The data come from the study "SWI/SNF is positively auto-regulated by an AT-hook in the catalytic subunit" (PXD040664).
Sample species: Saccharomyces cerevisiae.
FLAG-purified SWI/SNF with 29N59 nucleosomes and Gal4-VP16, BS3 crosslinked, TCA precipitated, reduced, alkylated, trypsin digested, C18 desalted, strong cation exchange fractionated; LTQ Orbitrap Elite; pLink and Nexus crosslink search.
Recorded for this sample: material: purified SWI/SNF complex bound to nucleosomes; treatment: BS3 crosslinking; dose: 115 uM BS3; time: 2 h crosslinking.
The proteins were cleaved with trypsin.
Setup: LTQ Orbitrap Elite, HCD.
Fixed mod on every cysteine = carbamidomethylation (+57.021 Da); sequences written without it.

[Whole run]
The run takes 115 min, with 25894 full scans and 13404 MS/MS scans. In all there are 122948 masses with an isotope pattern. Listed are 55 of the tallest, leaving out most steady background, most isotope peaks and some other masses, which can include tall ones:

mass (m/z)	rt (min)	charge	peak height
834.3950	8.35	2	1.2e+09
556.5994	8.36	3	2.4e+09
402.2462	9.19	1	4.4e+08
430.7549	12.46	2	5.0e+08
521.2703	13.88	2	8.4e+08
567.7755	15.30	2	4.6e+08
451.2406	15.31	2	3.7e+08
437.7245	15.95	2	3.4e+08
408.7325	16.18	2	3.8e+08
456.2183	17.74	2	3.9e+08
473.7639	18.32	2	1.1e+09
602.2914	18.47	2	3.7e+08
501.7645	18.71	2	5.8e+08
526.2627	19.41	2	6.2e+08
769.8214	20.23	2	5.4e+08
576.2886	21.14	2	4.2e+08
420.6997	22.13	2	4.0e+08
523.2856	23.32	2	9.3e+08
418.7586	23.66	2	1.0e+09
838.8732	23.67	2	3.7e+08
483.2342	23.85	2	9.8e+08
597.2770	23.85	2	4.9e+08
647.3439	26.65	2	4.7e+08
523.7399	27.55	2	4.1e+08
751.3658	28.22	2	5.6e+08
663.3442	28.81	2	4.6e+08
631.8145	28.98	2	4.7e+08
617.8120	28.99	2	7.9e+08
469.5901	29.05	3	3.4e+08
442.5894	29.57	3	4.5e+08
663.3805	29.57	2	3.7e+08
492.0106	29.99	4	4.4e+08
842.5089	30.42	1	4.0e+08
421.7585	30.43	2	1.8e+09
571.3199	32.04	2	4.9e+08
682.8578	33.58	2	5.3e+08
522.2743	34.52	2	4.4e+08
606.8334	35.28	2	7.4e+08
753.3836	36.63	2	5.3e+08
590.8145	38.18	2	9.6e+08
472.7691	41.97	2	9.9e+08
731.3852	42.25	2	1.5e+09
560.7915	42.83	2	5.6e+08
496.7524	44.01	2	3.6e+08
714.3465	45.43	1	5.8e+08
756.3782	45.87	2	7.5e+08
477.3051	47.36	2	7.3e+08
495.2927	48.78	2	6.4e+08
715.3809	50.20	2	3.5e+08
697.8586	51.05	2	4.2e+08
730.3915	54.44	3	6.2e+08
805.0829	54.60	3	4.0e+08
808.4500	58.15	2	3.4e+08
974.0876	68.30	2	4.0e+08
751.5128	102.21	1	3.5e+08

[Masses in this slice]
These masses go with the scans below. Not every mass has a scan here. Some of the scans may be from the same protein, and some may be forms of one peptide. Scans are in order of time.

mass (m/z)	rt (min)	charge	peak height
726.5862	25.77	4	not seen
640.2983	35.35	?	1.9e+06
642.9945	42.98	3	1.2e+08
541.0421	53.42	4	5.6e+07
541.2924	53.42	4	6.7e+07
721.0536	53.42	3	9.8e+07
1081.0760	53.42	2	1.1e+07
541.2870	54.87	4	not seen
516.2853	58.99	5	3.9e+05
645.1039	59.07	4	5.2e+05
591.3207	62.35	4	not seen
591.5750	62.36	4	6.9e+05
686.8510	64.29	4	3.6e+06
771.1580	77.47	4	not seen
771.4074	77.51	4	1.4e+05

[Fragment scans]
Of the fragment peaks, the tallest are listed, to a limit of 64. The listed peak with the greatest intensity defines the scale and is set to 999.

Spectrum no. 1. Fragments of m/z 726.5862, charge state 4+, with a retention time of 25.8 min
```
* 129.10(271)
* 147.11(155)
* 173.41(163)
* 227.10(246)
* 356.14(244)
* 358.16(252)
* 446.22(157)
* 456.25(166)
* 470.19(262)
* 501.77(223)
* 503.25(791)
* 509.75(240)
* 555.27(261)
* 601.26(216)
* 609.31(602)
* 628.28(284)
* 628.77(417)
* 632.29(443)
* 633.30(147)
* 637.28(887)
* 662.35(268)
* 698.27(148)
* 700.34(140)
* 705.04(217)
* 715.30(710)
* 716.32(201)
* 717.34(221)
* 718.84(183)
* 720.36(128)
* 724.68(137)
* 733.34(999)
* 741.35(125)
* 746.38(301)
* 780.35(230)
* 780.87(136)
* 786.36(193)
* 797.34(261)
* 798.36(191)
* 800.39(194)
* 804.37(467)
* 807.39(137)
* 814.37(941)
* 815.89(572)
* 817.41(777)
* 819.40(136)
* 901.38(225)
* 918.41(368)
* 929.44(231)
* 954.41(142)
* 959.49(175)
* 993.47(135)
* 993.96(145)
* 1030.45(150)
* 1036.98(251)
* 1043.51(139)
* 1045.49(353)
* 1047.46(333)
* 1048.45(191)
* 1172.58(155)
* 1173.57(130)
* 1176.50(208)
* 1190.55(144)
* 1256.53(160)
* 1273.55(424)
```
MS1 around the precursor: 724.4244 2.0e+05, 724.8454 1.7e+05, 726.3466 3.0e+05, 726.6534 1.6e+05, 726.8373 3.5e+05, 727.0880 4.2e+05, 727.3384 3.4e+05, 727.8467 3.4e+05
Fragment ions:
147.11 y1
446.22 y4
503.25 y5
632.29 y6
733.34 y7
804.37 y8
918.41 y9
1047.46 y10
1176.50 y11
1273.55 y12
637.28 y12++
1045.49 y20++
601.26 b5
715.30 b6
358.16 b6++
814.37 b7
815.89 b15++
993.47 b18++
129.10 y1-H2O
786.36 y8-H2O
901.38 y9-NH3
1256.53 y12-NH3
628.28 y12-H2O++
628.77 y12-NH3++
1036.98 y20-NH3++
698.27 b6-NH3
797.34 b7-NH3
807.39 b15-NH3++
227.10 int. PE
356.14 int. PEE
470.19 int. PEEN
Leading candidate: NKENDNVPSTKFNAAPEENATEGPSDK, very strong
Protein: Transcription regulatory protein SNF12 (SNF12, P53628)

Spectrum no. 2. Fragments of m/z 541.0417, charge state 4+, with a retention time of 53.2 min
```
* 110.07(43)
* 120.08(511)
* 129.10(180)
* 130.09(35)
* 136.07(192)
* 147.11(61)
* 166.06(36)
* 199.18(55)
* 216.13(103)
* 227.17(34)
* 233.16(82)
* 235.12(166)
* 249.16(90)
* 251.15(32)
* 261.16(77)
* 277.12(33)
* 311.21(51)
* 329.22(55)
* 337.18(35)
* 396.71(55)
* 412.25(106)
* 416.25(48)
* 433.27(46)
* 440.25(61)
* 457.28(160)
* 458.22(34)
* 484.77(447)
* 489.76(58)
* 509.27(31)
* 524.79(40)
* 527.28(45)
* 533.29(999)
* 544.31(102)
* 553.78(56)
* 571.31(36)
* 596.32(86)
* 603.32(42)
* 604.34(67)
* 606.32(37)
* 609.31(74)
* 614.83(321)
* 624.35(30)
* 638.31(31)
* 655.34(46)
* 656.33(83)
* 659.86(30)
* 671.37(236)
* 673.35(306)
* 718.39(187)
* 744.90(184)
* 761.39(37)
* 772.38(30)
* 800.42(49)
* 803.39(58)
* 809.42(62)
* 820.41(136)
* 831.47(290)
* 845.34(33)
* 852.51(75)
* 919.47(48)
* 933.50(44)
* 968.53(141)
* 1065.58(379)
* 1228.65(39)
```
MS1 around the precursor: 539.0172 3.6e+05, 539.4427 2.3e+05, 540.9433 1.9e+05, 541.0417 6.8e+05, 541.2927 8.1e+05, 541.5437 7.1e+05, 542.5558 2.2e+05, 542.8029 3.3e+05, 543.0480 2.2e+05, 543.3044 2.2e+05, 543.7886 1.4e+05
Fragment ions:
147.11 y1
457.28 y4
604.34 y5
718.39 y6
831.47 y7
968.53 y8
484.77 y8++
1065.58 y9
533.29 y9++
1228.65 y10
614.83 y10++
671.37 y11++
744.90 y12++
809.42 y13++
216.13 b2
329.22 b3
416.25 b4
544.31 b5
673.35 b6
337.18 b6++
820.41 b7
933.50 b8
129.10 y1-H2O
130.09 y1-NH3
440.25 y4-NH3
524.79 y9-NH3++
800.42 y13-H2O++
311.21 b3-H2O
527.28 b5-NH3
655.34 b6-H2O
656.33 b6-NH3
803.39 b7-NH3
233.16 int. FL-CO
235.12 int. PH
251.15 int. HL
261.16 int. FL
277.12 int. EF
458.22 int. LSQE
609.31 int. PHLNF
110.07 imm H
120.08 imm F
136.07 imm Y
Leading candidate: SKLSQEFLYPHLNFPNVK, very strong
Protein: Transcription regulatory protein SNF12 (SNF12, P53628)

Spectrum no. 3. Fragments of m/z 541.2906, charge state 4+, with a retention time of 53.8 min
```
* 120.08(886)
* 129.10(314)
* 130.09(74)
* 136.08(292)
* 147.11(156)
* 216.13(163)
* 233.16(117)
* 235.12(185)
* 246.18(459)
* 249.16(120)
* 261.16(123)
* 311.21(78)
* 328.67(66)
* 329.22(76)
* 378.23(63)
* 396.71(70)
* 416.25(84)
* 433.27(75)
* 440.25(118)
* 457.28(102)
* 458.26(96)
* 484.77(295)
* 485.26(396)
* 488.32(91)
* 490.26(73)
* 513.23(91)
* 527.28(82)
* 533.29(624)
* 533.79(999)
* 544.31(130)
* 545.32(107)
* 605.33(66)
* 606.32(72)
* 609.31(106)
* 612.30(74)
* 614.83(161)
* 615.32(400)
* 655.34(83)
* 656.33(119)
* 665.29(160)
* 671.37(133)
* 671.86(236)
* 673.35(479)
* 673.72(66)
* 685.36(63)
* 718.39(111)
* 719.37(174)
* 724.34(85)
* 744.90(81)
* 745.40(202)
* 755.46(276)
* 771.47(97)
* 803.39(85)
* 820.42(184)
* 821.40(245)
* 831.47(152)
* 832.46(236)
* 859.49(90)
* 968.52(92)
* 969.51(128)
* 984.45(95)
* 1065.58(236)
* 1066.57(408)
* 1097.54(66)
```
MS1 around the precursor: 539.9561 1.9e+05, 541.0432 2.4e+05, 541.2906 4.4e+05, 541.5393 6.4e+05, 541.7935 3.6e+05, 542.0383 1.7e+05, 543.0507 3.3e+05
Relative to scan 2, the neutral mass is about 1.00 Da heavier. Shared peaks include that scan's b2, b3, b4, b5, b6, b7 and y1. Moved by the same mass: that scan's y4 to 458.26, y5 to 605.33, y6 to 719.37, y7 to 832.46, y8 to 969.51.
Fragment ions:
147.11 y1
246.18 y2
458.26 y4
605.33 y5
719.37 y6
832.46 y7
969.51 y8
485.26 y8++
1066.57 y9
533.79 y9++
615.32 y10++
671.86 y11++
745.40 y12++
216.13 b2
329.22 b3
416.25 b4
544.31 b5
673.35 b6
820.42 b7
129.10 y1-H2O
130.09 y1-NH3
440.25 y4-H2O
311.21 b3-H2O
527.28 b5-NH3
655.34 b6-H2O
656.33 b6-NH3
328.67 b6-NH3++
803.39 b7-NH3
233.16 int. FL-CO
235.12 int. PH
261.16 int. FL
457.28 int. KLSQ
609.31 int. PHLNF
120.08 imm F
136.08 imm Y
Leading candidate: SKLSQEFLYPHLNFPN[Deamidated]VK, strong
Protein: Transcription regulatory protein SNF12 (SNF12, P53628)

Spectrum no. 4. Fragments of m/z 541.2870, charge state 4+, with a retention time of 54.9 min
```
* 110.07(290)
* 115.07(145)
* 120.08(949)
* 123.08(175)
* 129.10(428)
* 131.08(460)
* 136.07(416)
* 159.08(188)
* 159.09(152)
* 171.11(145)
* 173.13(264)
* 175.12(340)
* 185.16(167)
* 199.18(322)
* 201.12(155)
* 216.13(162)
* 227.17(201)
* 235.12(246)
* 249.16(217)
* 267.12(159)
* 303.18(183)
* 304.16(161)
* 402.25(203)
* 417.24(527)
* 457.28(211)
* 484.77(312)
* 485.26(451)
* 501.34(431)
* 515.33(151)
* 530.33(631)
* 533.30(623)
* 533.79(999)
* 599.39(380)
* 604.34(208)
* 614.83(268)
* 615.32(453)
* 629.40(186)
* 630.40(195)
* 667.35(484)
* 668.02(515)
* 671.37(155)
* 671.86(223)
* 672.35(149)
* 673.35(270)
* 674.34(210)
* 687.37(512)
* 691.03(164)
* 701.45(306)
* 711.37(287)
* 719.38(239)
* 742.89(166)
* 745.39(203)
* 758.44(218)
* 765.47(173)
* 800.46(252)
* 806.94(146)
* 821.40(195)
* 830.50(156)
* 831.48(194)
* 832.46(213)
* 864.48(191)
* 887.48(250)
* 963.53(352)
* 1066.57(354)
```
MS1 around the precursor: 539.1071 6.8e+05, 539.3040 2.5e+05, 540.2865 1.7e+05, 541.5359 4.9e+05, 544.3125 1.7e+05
The same precursor as scan 3. A modification may sit on another residue here, which would move the fragments between the two sites. The peaks in common include that scan's y6, y7, y8++, y9, y9++, y10++, y11++ and y12++.
Fragment ions:
457.28 y4
604.34 y5
719.38 y6
832.46 y7
485.26 y8++
1066.57 y9
533.79 y9++
615.32 y10++
671.86 y11++
745.39 y12++
216.13 b2
673.35 b6
129.10 y1-H2O
110.07 imm H
120.08 imm F
136.07 imm Y
Leading candidate: SKLSQEFLYPHLN[Deamidated]FPNVK, very strong
Protein: Transcription regulatory protein SNF12 (SNF12, P53628)

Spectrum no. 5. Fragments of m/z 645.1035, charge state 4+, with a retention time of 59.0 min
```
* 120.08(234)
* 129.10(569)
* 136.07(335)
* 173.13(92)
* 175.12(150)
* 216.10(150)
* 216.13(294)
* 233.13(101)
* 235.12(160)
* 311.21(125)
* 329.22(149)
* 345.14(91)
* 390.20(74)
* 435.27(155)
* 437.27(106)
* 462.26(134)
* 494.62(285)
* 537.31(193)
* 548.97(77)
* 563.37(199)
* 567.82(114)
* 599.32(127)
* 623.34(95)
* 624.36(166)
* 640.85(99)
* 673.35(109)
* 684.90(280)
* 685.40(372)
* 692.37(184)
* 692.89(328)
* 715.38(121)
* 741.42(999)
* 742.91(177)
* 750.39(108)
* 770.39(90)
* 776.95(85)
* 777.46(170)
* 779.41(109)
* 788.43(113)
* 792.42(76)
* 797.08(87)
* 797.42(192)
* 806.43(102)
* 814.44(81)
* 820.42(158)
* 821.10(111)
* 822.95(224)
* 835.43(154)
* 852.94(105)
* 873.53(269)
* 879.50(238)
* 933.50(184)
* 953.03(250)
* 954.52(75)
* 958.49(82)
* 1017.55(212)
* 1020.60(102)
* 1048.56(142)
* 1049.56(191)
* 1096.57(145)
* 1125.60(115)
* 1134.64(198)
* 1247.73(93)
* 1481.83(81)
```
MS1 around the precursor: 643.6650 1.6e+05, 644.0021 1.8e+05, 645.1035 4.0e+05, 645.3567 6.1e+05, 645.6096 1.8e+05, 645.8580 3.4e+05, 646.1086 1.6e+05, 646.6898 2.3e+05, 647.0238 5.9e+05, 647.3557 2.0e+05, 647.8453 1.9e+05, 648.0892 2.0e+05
Against scan 2, the neutral mass is about 416.25 Da heavier. The peaks in common include that scan's b2, b3, b6, b7 and b8. Shifted by that mass: that scan's y1 to 563.37 (y4 here), y4 to 873.53 (y7 here), y5 to 1020.60 (y8 here), y6 to 1134.64 (y9 here), y7 to 1247.73 (y10 here).
Fragment ions:
175.12 y1
435.27 y3
563.37 y4
873.53 y7
437.27 y7++
1020.60 y8
1134.64 y9
567.82 y9++
1247.73 y10
624.36 y10++
692.89 y11++
462.26 y11+++
1481.83 y12
741.42 y12++
494.62 y12+++
822.95 y13++
548.97 y13+++
879.50 y14++
953.03 y15++
1017.55 y16++
750.39 y18+++
623.34 y20++++
216.13 b2
329.22 b3
673.35 b6
820.42 b7
933.50 b8
1096.57 b9
779.41 b13++
852.94 b14++
958.49 b16++
814.44 y13-NH3++
311.21 b3-H2O
770.39 b13-H2O++
640.85 prec-NH3++++
216.10 int. SQ
235.12 int. PH
345.14 int. SQE
390.20 int. EFL
120.08 imm F
136.07 imm Y
Leading candidate: SKLSQEFLYPHLNFPNVKFLR, very strong
Protein: Transcription regulatory protein SNF12 (SNF12, P53628)

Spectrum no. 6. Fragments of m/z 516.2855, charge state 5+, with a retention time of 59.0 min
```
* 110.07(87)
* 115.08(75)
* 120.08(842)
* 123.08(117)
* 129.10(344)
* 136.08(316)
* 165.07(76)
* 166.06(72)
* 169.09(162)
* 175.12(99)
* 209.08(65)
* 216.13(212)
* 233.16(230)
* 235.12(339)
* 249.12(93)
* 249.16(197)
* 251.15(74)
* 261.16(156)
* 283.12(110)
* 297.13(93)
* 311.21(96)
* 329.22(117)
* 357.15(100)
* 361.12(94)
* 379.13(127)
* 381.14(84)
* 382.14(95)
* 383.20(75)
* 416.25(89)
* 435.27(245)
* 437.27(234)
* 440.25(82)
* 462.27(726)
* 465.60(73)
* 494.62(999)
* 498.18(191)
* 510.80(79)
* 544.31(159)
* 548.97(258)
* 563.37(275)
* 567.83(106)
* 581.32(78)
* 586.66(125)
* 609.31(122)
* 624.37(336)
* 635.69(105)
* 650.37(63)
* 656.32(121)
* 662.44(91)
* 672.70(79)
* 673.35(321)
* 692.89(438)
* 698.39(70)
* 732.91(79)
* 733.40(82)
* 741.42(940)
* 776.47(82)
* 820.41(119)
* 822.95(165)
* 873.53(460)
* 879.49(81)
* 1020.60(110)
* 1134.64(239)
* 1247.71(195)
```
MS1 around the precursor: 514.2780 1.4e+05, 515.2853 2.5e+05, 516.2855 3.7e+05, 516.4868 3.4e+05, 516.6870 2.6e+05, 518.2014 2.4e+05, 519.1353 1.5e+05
Same neutral mass as scan 5, at another charge and at about the same time. Shared peaks include that scan's y10++, y11++, y11+++, y12++, y12+++, y13++, y13+++ and y14++.
Fragment ions:
175.12 y1
435.27 y3
563.37 y4
662.44 y5
776.47 y6
873.53 y7
437.27 y7++
1020.60 y8
510.80 y8++
1134.64 y9
567.83 y9++
1247.71 y10
624.37 y10++
692.89 y11++
462.27 y11+++
741.42 y12++
494.62 y12+++
822.95 y13++
548.97 y13+++
879.49 y14++
586.66 y14+++
635.69 y15+++
216.13 b2
329.22 b3
416.25 b4
544.31 b5
673.35 b6
820.41 b7
732.91 y12-NH3++
311.21 b3-H2O
656.32 b6-NH3
233.16 int. FL-CO
235.12 int. PH
251.15 int. HL
261.16 int. FL
609.31 int. PHLNF
110.07 imm H
120.08 imm F
136.08 imm Y
733.40 y12-NH3++ iso1
Leading candidate: SKLSQEFLYPHLNFPNVKFLR, very strong
Protein: Transcription regulatory protein SNF12 (SNF12, P53628)

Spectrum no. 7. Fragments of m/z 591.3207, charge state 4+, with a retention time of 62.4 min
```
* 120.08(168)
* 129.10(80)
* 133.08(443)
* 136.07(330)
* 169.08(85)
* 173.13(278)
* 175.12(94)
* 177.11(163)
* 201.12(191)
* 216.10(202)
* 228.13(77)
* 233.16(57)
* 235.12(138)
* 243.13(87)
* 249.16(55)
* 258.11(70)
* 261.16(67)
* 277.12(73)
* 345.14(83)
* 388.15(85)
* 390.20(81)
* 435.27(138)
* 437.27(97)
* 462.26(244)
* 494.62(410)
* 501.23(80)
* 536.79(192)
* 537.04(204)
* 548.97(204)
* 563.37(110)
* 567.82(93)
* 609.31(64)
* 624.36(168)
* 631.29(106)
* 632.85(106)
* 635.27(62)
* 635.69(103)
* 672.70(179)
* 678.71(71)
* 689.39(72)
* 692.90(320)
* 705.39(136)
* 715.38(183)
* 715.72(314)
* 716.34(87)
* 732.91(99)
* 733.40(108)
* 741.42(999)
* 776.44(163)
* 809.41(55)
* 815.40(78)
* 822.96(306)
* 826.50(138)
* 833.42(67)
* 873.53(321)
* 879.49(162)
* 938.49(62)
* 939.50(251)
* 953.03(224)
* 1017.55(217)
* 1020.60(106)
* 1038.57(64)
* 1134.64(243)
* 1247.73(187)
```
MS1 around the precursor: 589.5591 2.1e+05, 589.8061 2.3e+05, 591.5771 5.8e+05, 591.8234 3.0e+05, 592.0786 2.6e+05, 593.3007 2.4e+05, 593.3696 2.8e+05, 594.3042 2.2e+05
Relative to scan 5, the neutral mass is about 215.13 Da lighter. The peaks in common include scan 5's y11+++, y12++, y12+++, y13++, y13+++, y14++, y15++ and y16++.
Fragment ions:
175.12 y1
435.27 y3
563.37 y4
873.53 y7
437.27 y7++
1020.60 y8
1134.64 y9
567.82 y9++
1247.73 y10
624.36 y10++
692.90 y11++
462.26 y11+++
741.42 y12++
494.62 y12+++
822.96 y13++
548.97 y13+++
879.49 y14++
953.03 y15++
635.69 y15+++
1017.55 y16++
678.71 y16+++
201.12 b2
732.91 y12-NH3++
173.13 a2
216.10 int. SQ
228.13 int. LN
233.16 int. FL-CO
235.12 int. PH
258.11 int. QE
261.16 int. FL
277.12 int. EF
345.14 int. SQE
390.20 int. EFL
609.31 int. PHLNF
120.08 imm F
136.07 imm Y
733.40 y12-NH3++ iso1
Leading candidate: LSQEFLYPHLNFPNVKFLR, very strong
Protein: Transcription regulatory protein SNF12 (SNF12, P53628)

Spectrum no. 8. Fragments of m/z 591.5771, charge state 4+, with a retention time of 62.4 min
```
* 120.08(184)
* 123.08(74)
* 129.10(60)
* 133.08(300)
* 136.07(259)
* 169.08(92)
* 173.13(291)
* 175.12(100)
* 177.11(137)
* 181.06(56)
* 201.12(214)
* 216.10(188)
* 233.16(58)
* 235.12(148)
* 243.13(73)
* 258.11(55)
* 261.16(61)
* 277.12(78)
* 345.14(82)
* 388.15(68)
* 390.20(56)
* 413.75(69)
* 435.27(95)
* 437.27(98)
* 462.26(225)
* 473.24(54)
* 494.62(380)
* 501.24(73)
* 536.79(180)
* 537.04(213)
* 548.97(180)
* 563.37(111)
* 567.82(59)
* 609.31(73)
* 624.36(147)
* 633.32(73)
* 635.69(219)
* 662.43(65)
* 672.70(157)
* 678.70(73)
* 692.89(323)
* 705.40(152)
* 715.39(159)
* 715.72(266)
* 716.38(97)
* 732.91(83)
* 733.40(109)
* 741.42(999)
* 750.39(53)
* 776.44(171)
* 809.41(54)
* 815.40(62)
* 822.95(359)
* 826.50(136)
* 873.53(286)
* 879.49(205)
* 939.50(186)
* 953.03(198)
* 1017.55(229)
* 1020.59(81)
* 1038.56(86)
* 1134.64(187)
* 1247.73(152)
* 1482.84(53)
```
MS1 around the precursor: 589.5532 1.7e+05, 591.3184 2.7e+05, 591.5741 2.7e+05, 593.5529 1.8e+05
Fragment ions:
175.12 y1
435.27 y3
563.37 y4
662.43 y5
873.53 y7
437.27 y7++
1020.59 y8
1134.64 y9
567.82 y9++
1247.73 y10
624.36 y10++
692.89 y11++
462.26 y11+++
741.42 y12++
494.62 y12+++
822.95 y13++
548.97 y13+++
879.49 y14++
953.03 y15++
635.69 y15+++
1017.55 y16++
678.70 y16+++
750.39 y18+++
201.12 b2
732.91 y12-NH3++
173.13 a2
216.10 int. SQ
233.16 int. FL-CO
235.12 int. PH
258.11 int. QE
261.16 int. FL
277.12 int. EF
345.14 int. SQE
390.20 int. EFL
609.31 int. PHLNF
120.08 imm F
136.07 imm Y
733.40 y12-NH3++ iso1
Leading candidate: LSQEFLYPHLNFPNVKFLR isolated at M+1, very strong
Protein: Transcription regulatory protein SNF12 (SNF12, P53628)

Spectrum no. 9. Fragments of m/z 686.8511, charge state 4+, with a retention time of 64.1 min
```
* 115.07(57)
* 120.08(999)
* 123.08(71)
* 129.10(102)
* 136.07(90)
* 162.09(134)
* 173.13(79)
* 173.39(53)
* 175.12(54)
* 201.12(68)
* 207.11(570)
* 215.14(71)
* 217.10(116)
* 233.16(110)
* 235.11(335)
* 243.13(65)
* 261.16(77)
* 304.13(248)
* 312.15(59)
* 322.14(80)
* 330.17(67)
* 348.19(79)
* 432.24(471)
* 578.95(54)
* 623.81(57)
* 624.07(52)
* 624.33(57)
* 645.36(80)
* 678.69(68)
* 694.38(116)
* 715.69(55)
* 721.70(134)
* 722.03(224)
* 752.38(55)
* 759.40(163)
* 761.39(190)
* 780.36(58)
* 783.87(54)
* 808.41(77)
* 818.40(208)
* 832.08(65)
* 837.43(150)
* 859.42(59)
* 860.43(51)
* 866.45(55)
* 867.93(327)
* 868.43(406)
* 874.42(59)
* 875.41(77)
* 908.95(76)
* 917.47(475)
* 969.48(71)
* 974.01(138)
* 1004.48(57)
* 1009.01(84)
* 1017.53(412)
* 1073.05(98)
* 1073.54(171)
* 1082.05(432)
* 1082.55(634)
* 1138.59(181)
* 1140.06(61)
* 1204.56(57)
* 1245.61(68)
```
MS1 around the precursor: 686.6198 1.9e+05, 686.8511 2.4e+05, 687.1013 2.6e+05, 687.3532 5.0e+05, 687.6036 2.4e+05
Fragment ions:
432.24 y4
645.36 y6
874.42 y8
1245.61 y11
818.40 y14++
867.93 y15++
578.95 y15+++
917.47 y16++
974.01 y17++
1017.53 y18++
678.69 y18+++
1082.05 y19++
721.70 y19+++
1138.59 y20++
759.40 y20+++
808.41 y21+++
837.43 y22+++
866.45 y23+++
235.11 b2
322.14 b3
624.33 b16+++
129.10 y1-H2O
752.38 y13-NH3++
859.42 y15-NH3++
908.95 y16-NH3++
1009.01 y18-NH3++
1073.54 y19-NH3++
217.10 b2-H2O
304.13 b3-H2O
780.36 b7-H2O
207.11 a2
173.13 int. SI-CO
201.12 int. SI
215.14 int. IE-CO
233.16 int. FI-CO
243.13 int. IE
261.16 int. FI
312.15 int. IES-H2O
330.17 int. IES
348.19 int. SFI
120.08 imm F
722.03 y19+++ iso1
868.43 y15++ iso1
1082.55 y19++ iso1
Leading candidate: FSSFIESIVVDFKNKENDNVPSTK, very strong
Protein: Transcription regulatory protein SNF12 (SNF12, P53628)

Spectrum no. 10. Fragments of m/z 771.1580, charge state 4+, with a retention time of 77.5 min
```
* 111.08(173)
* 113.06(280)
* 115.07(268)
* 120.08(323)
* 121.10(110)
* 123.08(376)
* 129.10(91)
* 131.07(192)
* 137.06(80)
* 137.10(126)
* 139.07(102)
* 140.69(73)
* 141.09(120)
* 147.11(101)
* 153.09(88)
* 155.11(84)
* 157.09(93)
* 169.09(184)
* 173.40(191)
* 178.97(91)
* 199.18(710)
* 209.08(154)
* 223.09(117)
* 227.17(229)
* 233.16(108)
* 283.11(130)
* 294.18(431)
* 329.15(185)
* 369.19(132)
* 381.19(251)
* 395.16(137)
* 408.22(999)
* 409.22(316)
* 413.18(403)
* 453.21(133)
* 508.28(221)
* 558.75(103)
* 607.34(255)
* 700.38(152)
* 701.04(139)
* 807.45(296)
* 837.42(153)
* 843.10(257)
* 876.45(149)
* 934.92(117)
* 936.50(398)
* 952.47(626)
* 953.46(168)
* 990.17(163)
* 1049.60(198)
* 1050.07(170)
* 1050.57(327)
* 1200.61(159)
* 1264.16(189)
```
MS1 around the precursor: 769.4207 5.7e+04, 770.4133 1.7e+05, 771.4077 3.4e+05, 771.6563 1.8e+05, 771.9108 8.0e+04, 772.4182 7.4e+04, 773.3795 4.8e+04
Fragment ions:
147.11 y1
294.18 y2
508.28 y4
607.34 y5
807.45 y7
936.50 y8
1049.60 y9
1050.07 y18++
700.38 y18+++
1264.16 y22++
843.10 y22+++
952.47 y25+++
990.17 y26+++
227.17 b2
129.10 y1-H2O
199.18 a2
329.15 int. DNV
120.08 imm F
1050.57 y18++ iso1
Leading candidate: LLDNVQANDPAREKFSSFIESIVVDFK, strong
Protein: Transcription regulatory protein SNF12 (SNF12, P53628)

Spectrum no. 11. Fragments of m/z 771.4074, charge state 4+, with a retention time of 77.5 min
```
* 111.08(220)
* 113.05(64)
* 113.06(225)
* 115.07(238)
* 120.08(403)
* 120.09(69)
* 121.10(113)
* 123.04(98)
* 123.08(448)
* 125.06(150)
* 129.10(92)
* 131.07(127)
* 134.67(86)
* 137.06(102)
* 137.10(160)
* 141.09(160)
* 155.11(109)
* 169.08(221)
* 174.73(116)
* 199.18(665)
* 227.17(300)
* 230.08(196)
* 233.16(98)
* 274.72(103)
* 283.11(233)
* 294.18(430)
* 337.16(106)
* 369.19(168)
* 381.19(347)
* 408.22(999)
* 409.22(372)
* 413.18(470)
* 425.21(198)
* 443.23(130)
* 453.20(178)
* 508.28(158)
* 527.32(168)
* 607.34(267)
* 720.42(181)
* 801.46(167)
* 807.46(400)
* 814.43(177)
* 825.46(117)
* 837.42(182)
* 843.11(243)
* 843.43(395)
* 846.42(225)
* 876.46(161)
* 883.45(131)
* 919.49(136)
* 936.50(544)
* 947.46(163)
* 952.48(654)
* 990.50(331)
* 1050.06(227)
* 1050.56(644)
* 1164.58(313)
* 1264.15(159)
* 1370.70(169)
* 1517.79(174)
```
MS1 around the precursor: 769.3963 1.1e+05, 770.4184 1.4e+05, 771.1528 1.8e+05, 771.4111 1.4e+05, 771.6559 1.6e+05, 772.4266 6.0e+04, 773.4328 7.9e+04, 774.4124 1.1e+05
Fragment ions:
294.18 y2
508.28 y4
607.34 y5
720.42 y6
807.46 y7
936.50 y8
1370.70 y12
1517.79 y13
1050.06 y18++
1164.58 y20++
1264.15 y22++
952.48 y25+++
227.17 b2
129.10 y1-H2O
919.49 y8-NH3
814.43 y14-H2O++
199.18 a2
120.08 imm F
1050.56 y18++ iso1
Leading candidate: LLDNVQANDPAREKFSSFIESIVVDFK isolated at M+1, strong
Protein: Transcription regulatory protein SNF12 (SNF12, P53628)

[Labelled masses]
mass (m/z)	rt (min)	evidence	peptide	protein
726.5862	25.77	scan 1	NKENDNVPSTKFNAAPEENATEGPSDK	SNF12
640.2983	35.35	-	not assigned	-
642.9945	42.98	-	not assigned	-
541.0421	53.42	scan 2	SKLSQEFLYPHLNFPNVK	SNF12
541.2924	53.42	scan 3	SKLSQEFLYPHLNFPN[Deamidated]VK	SNF12
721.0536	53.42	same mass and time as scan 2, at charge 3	SKLSQEFLYPHLNFPNVK	SNF12
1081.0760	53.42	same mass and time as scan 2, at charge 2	SKLSQEFLYPHLNFPNVK	SNF12
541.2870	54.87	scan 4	SKLSQEFLYPHLN[Deamidated]FPNVK	SNF12
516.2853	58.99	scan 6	SKLSQEFLYPHLNFPNVKFLR	SNF12
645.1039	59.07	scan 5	SKLSQEFLYPHLNFPNVKFLR	SNF12
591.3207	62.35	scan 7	LSQEFLYPHLNFPNVKFLR	SNF12
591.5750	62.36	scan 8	LSQEFLYPHLNFPNVKFLR isolated at M+1	SNF12
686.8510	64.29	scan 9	FSSFIESIVVDFKNKENDNVPSTK	SNF12
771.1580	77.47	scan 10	LLDNVQANDPAREKFSSFIESIVVDFK	SNF12
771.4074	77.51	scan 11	LLDNVQANDPAREKFSSFIESIVVDFK isolated at M+1	SNF12

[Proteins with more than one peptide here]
- Scans 1, 2, 3, 4, 5, 6, 7, 8, 9, 10 and 11: 6 peptides of Transcription regulatory protein SNF12 (SNF12, P53628). These scans cover residues 106-126 and 164-217 of its 566 residues.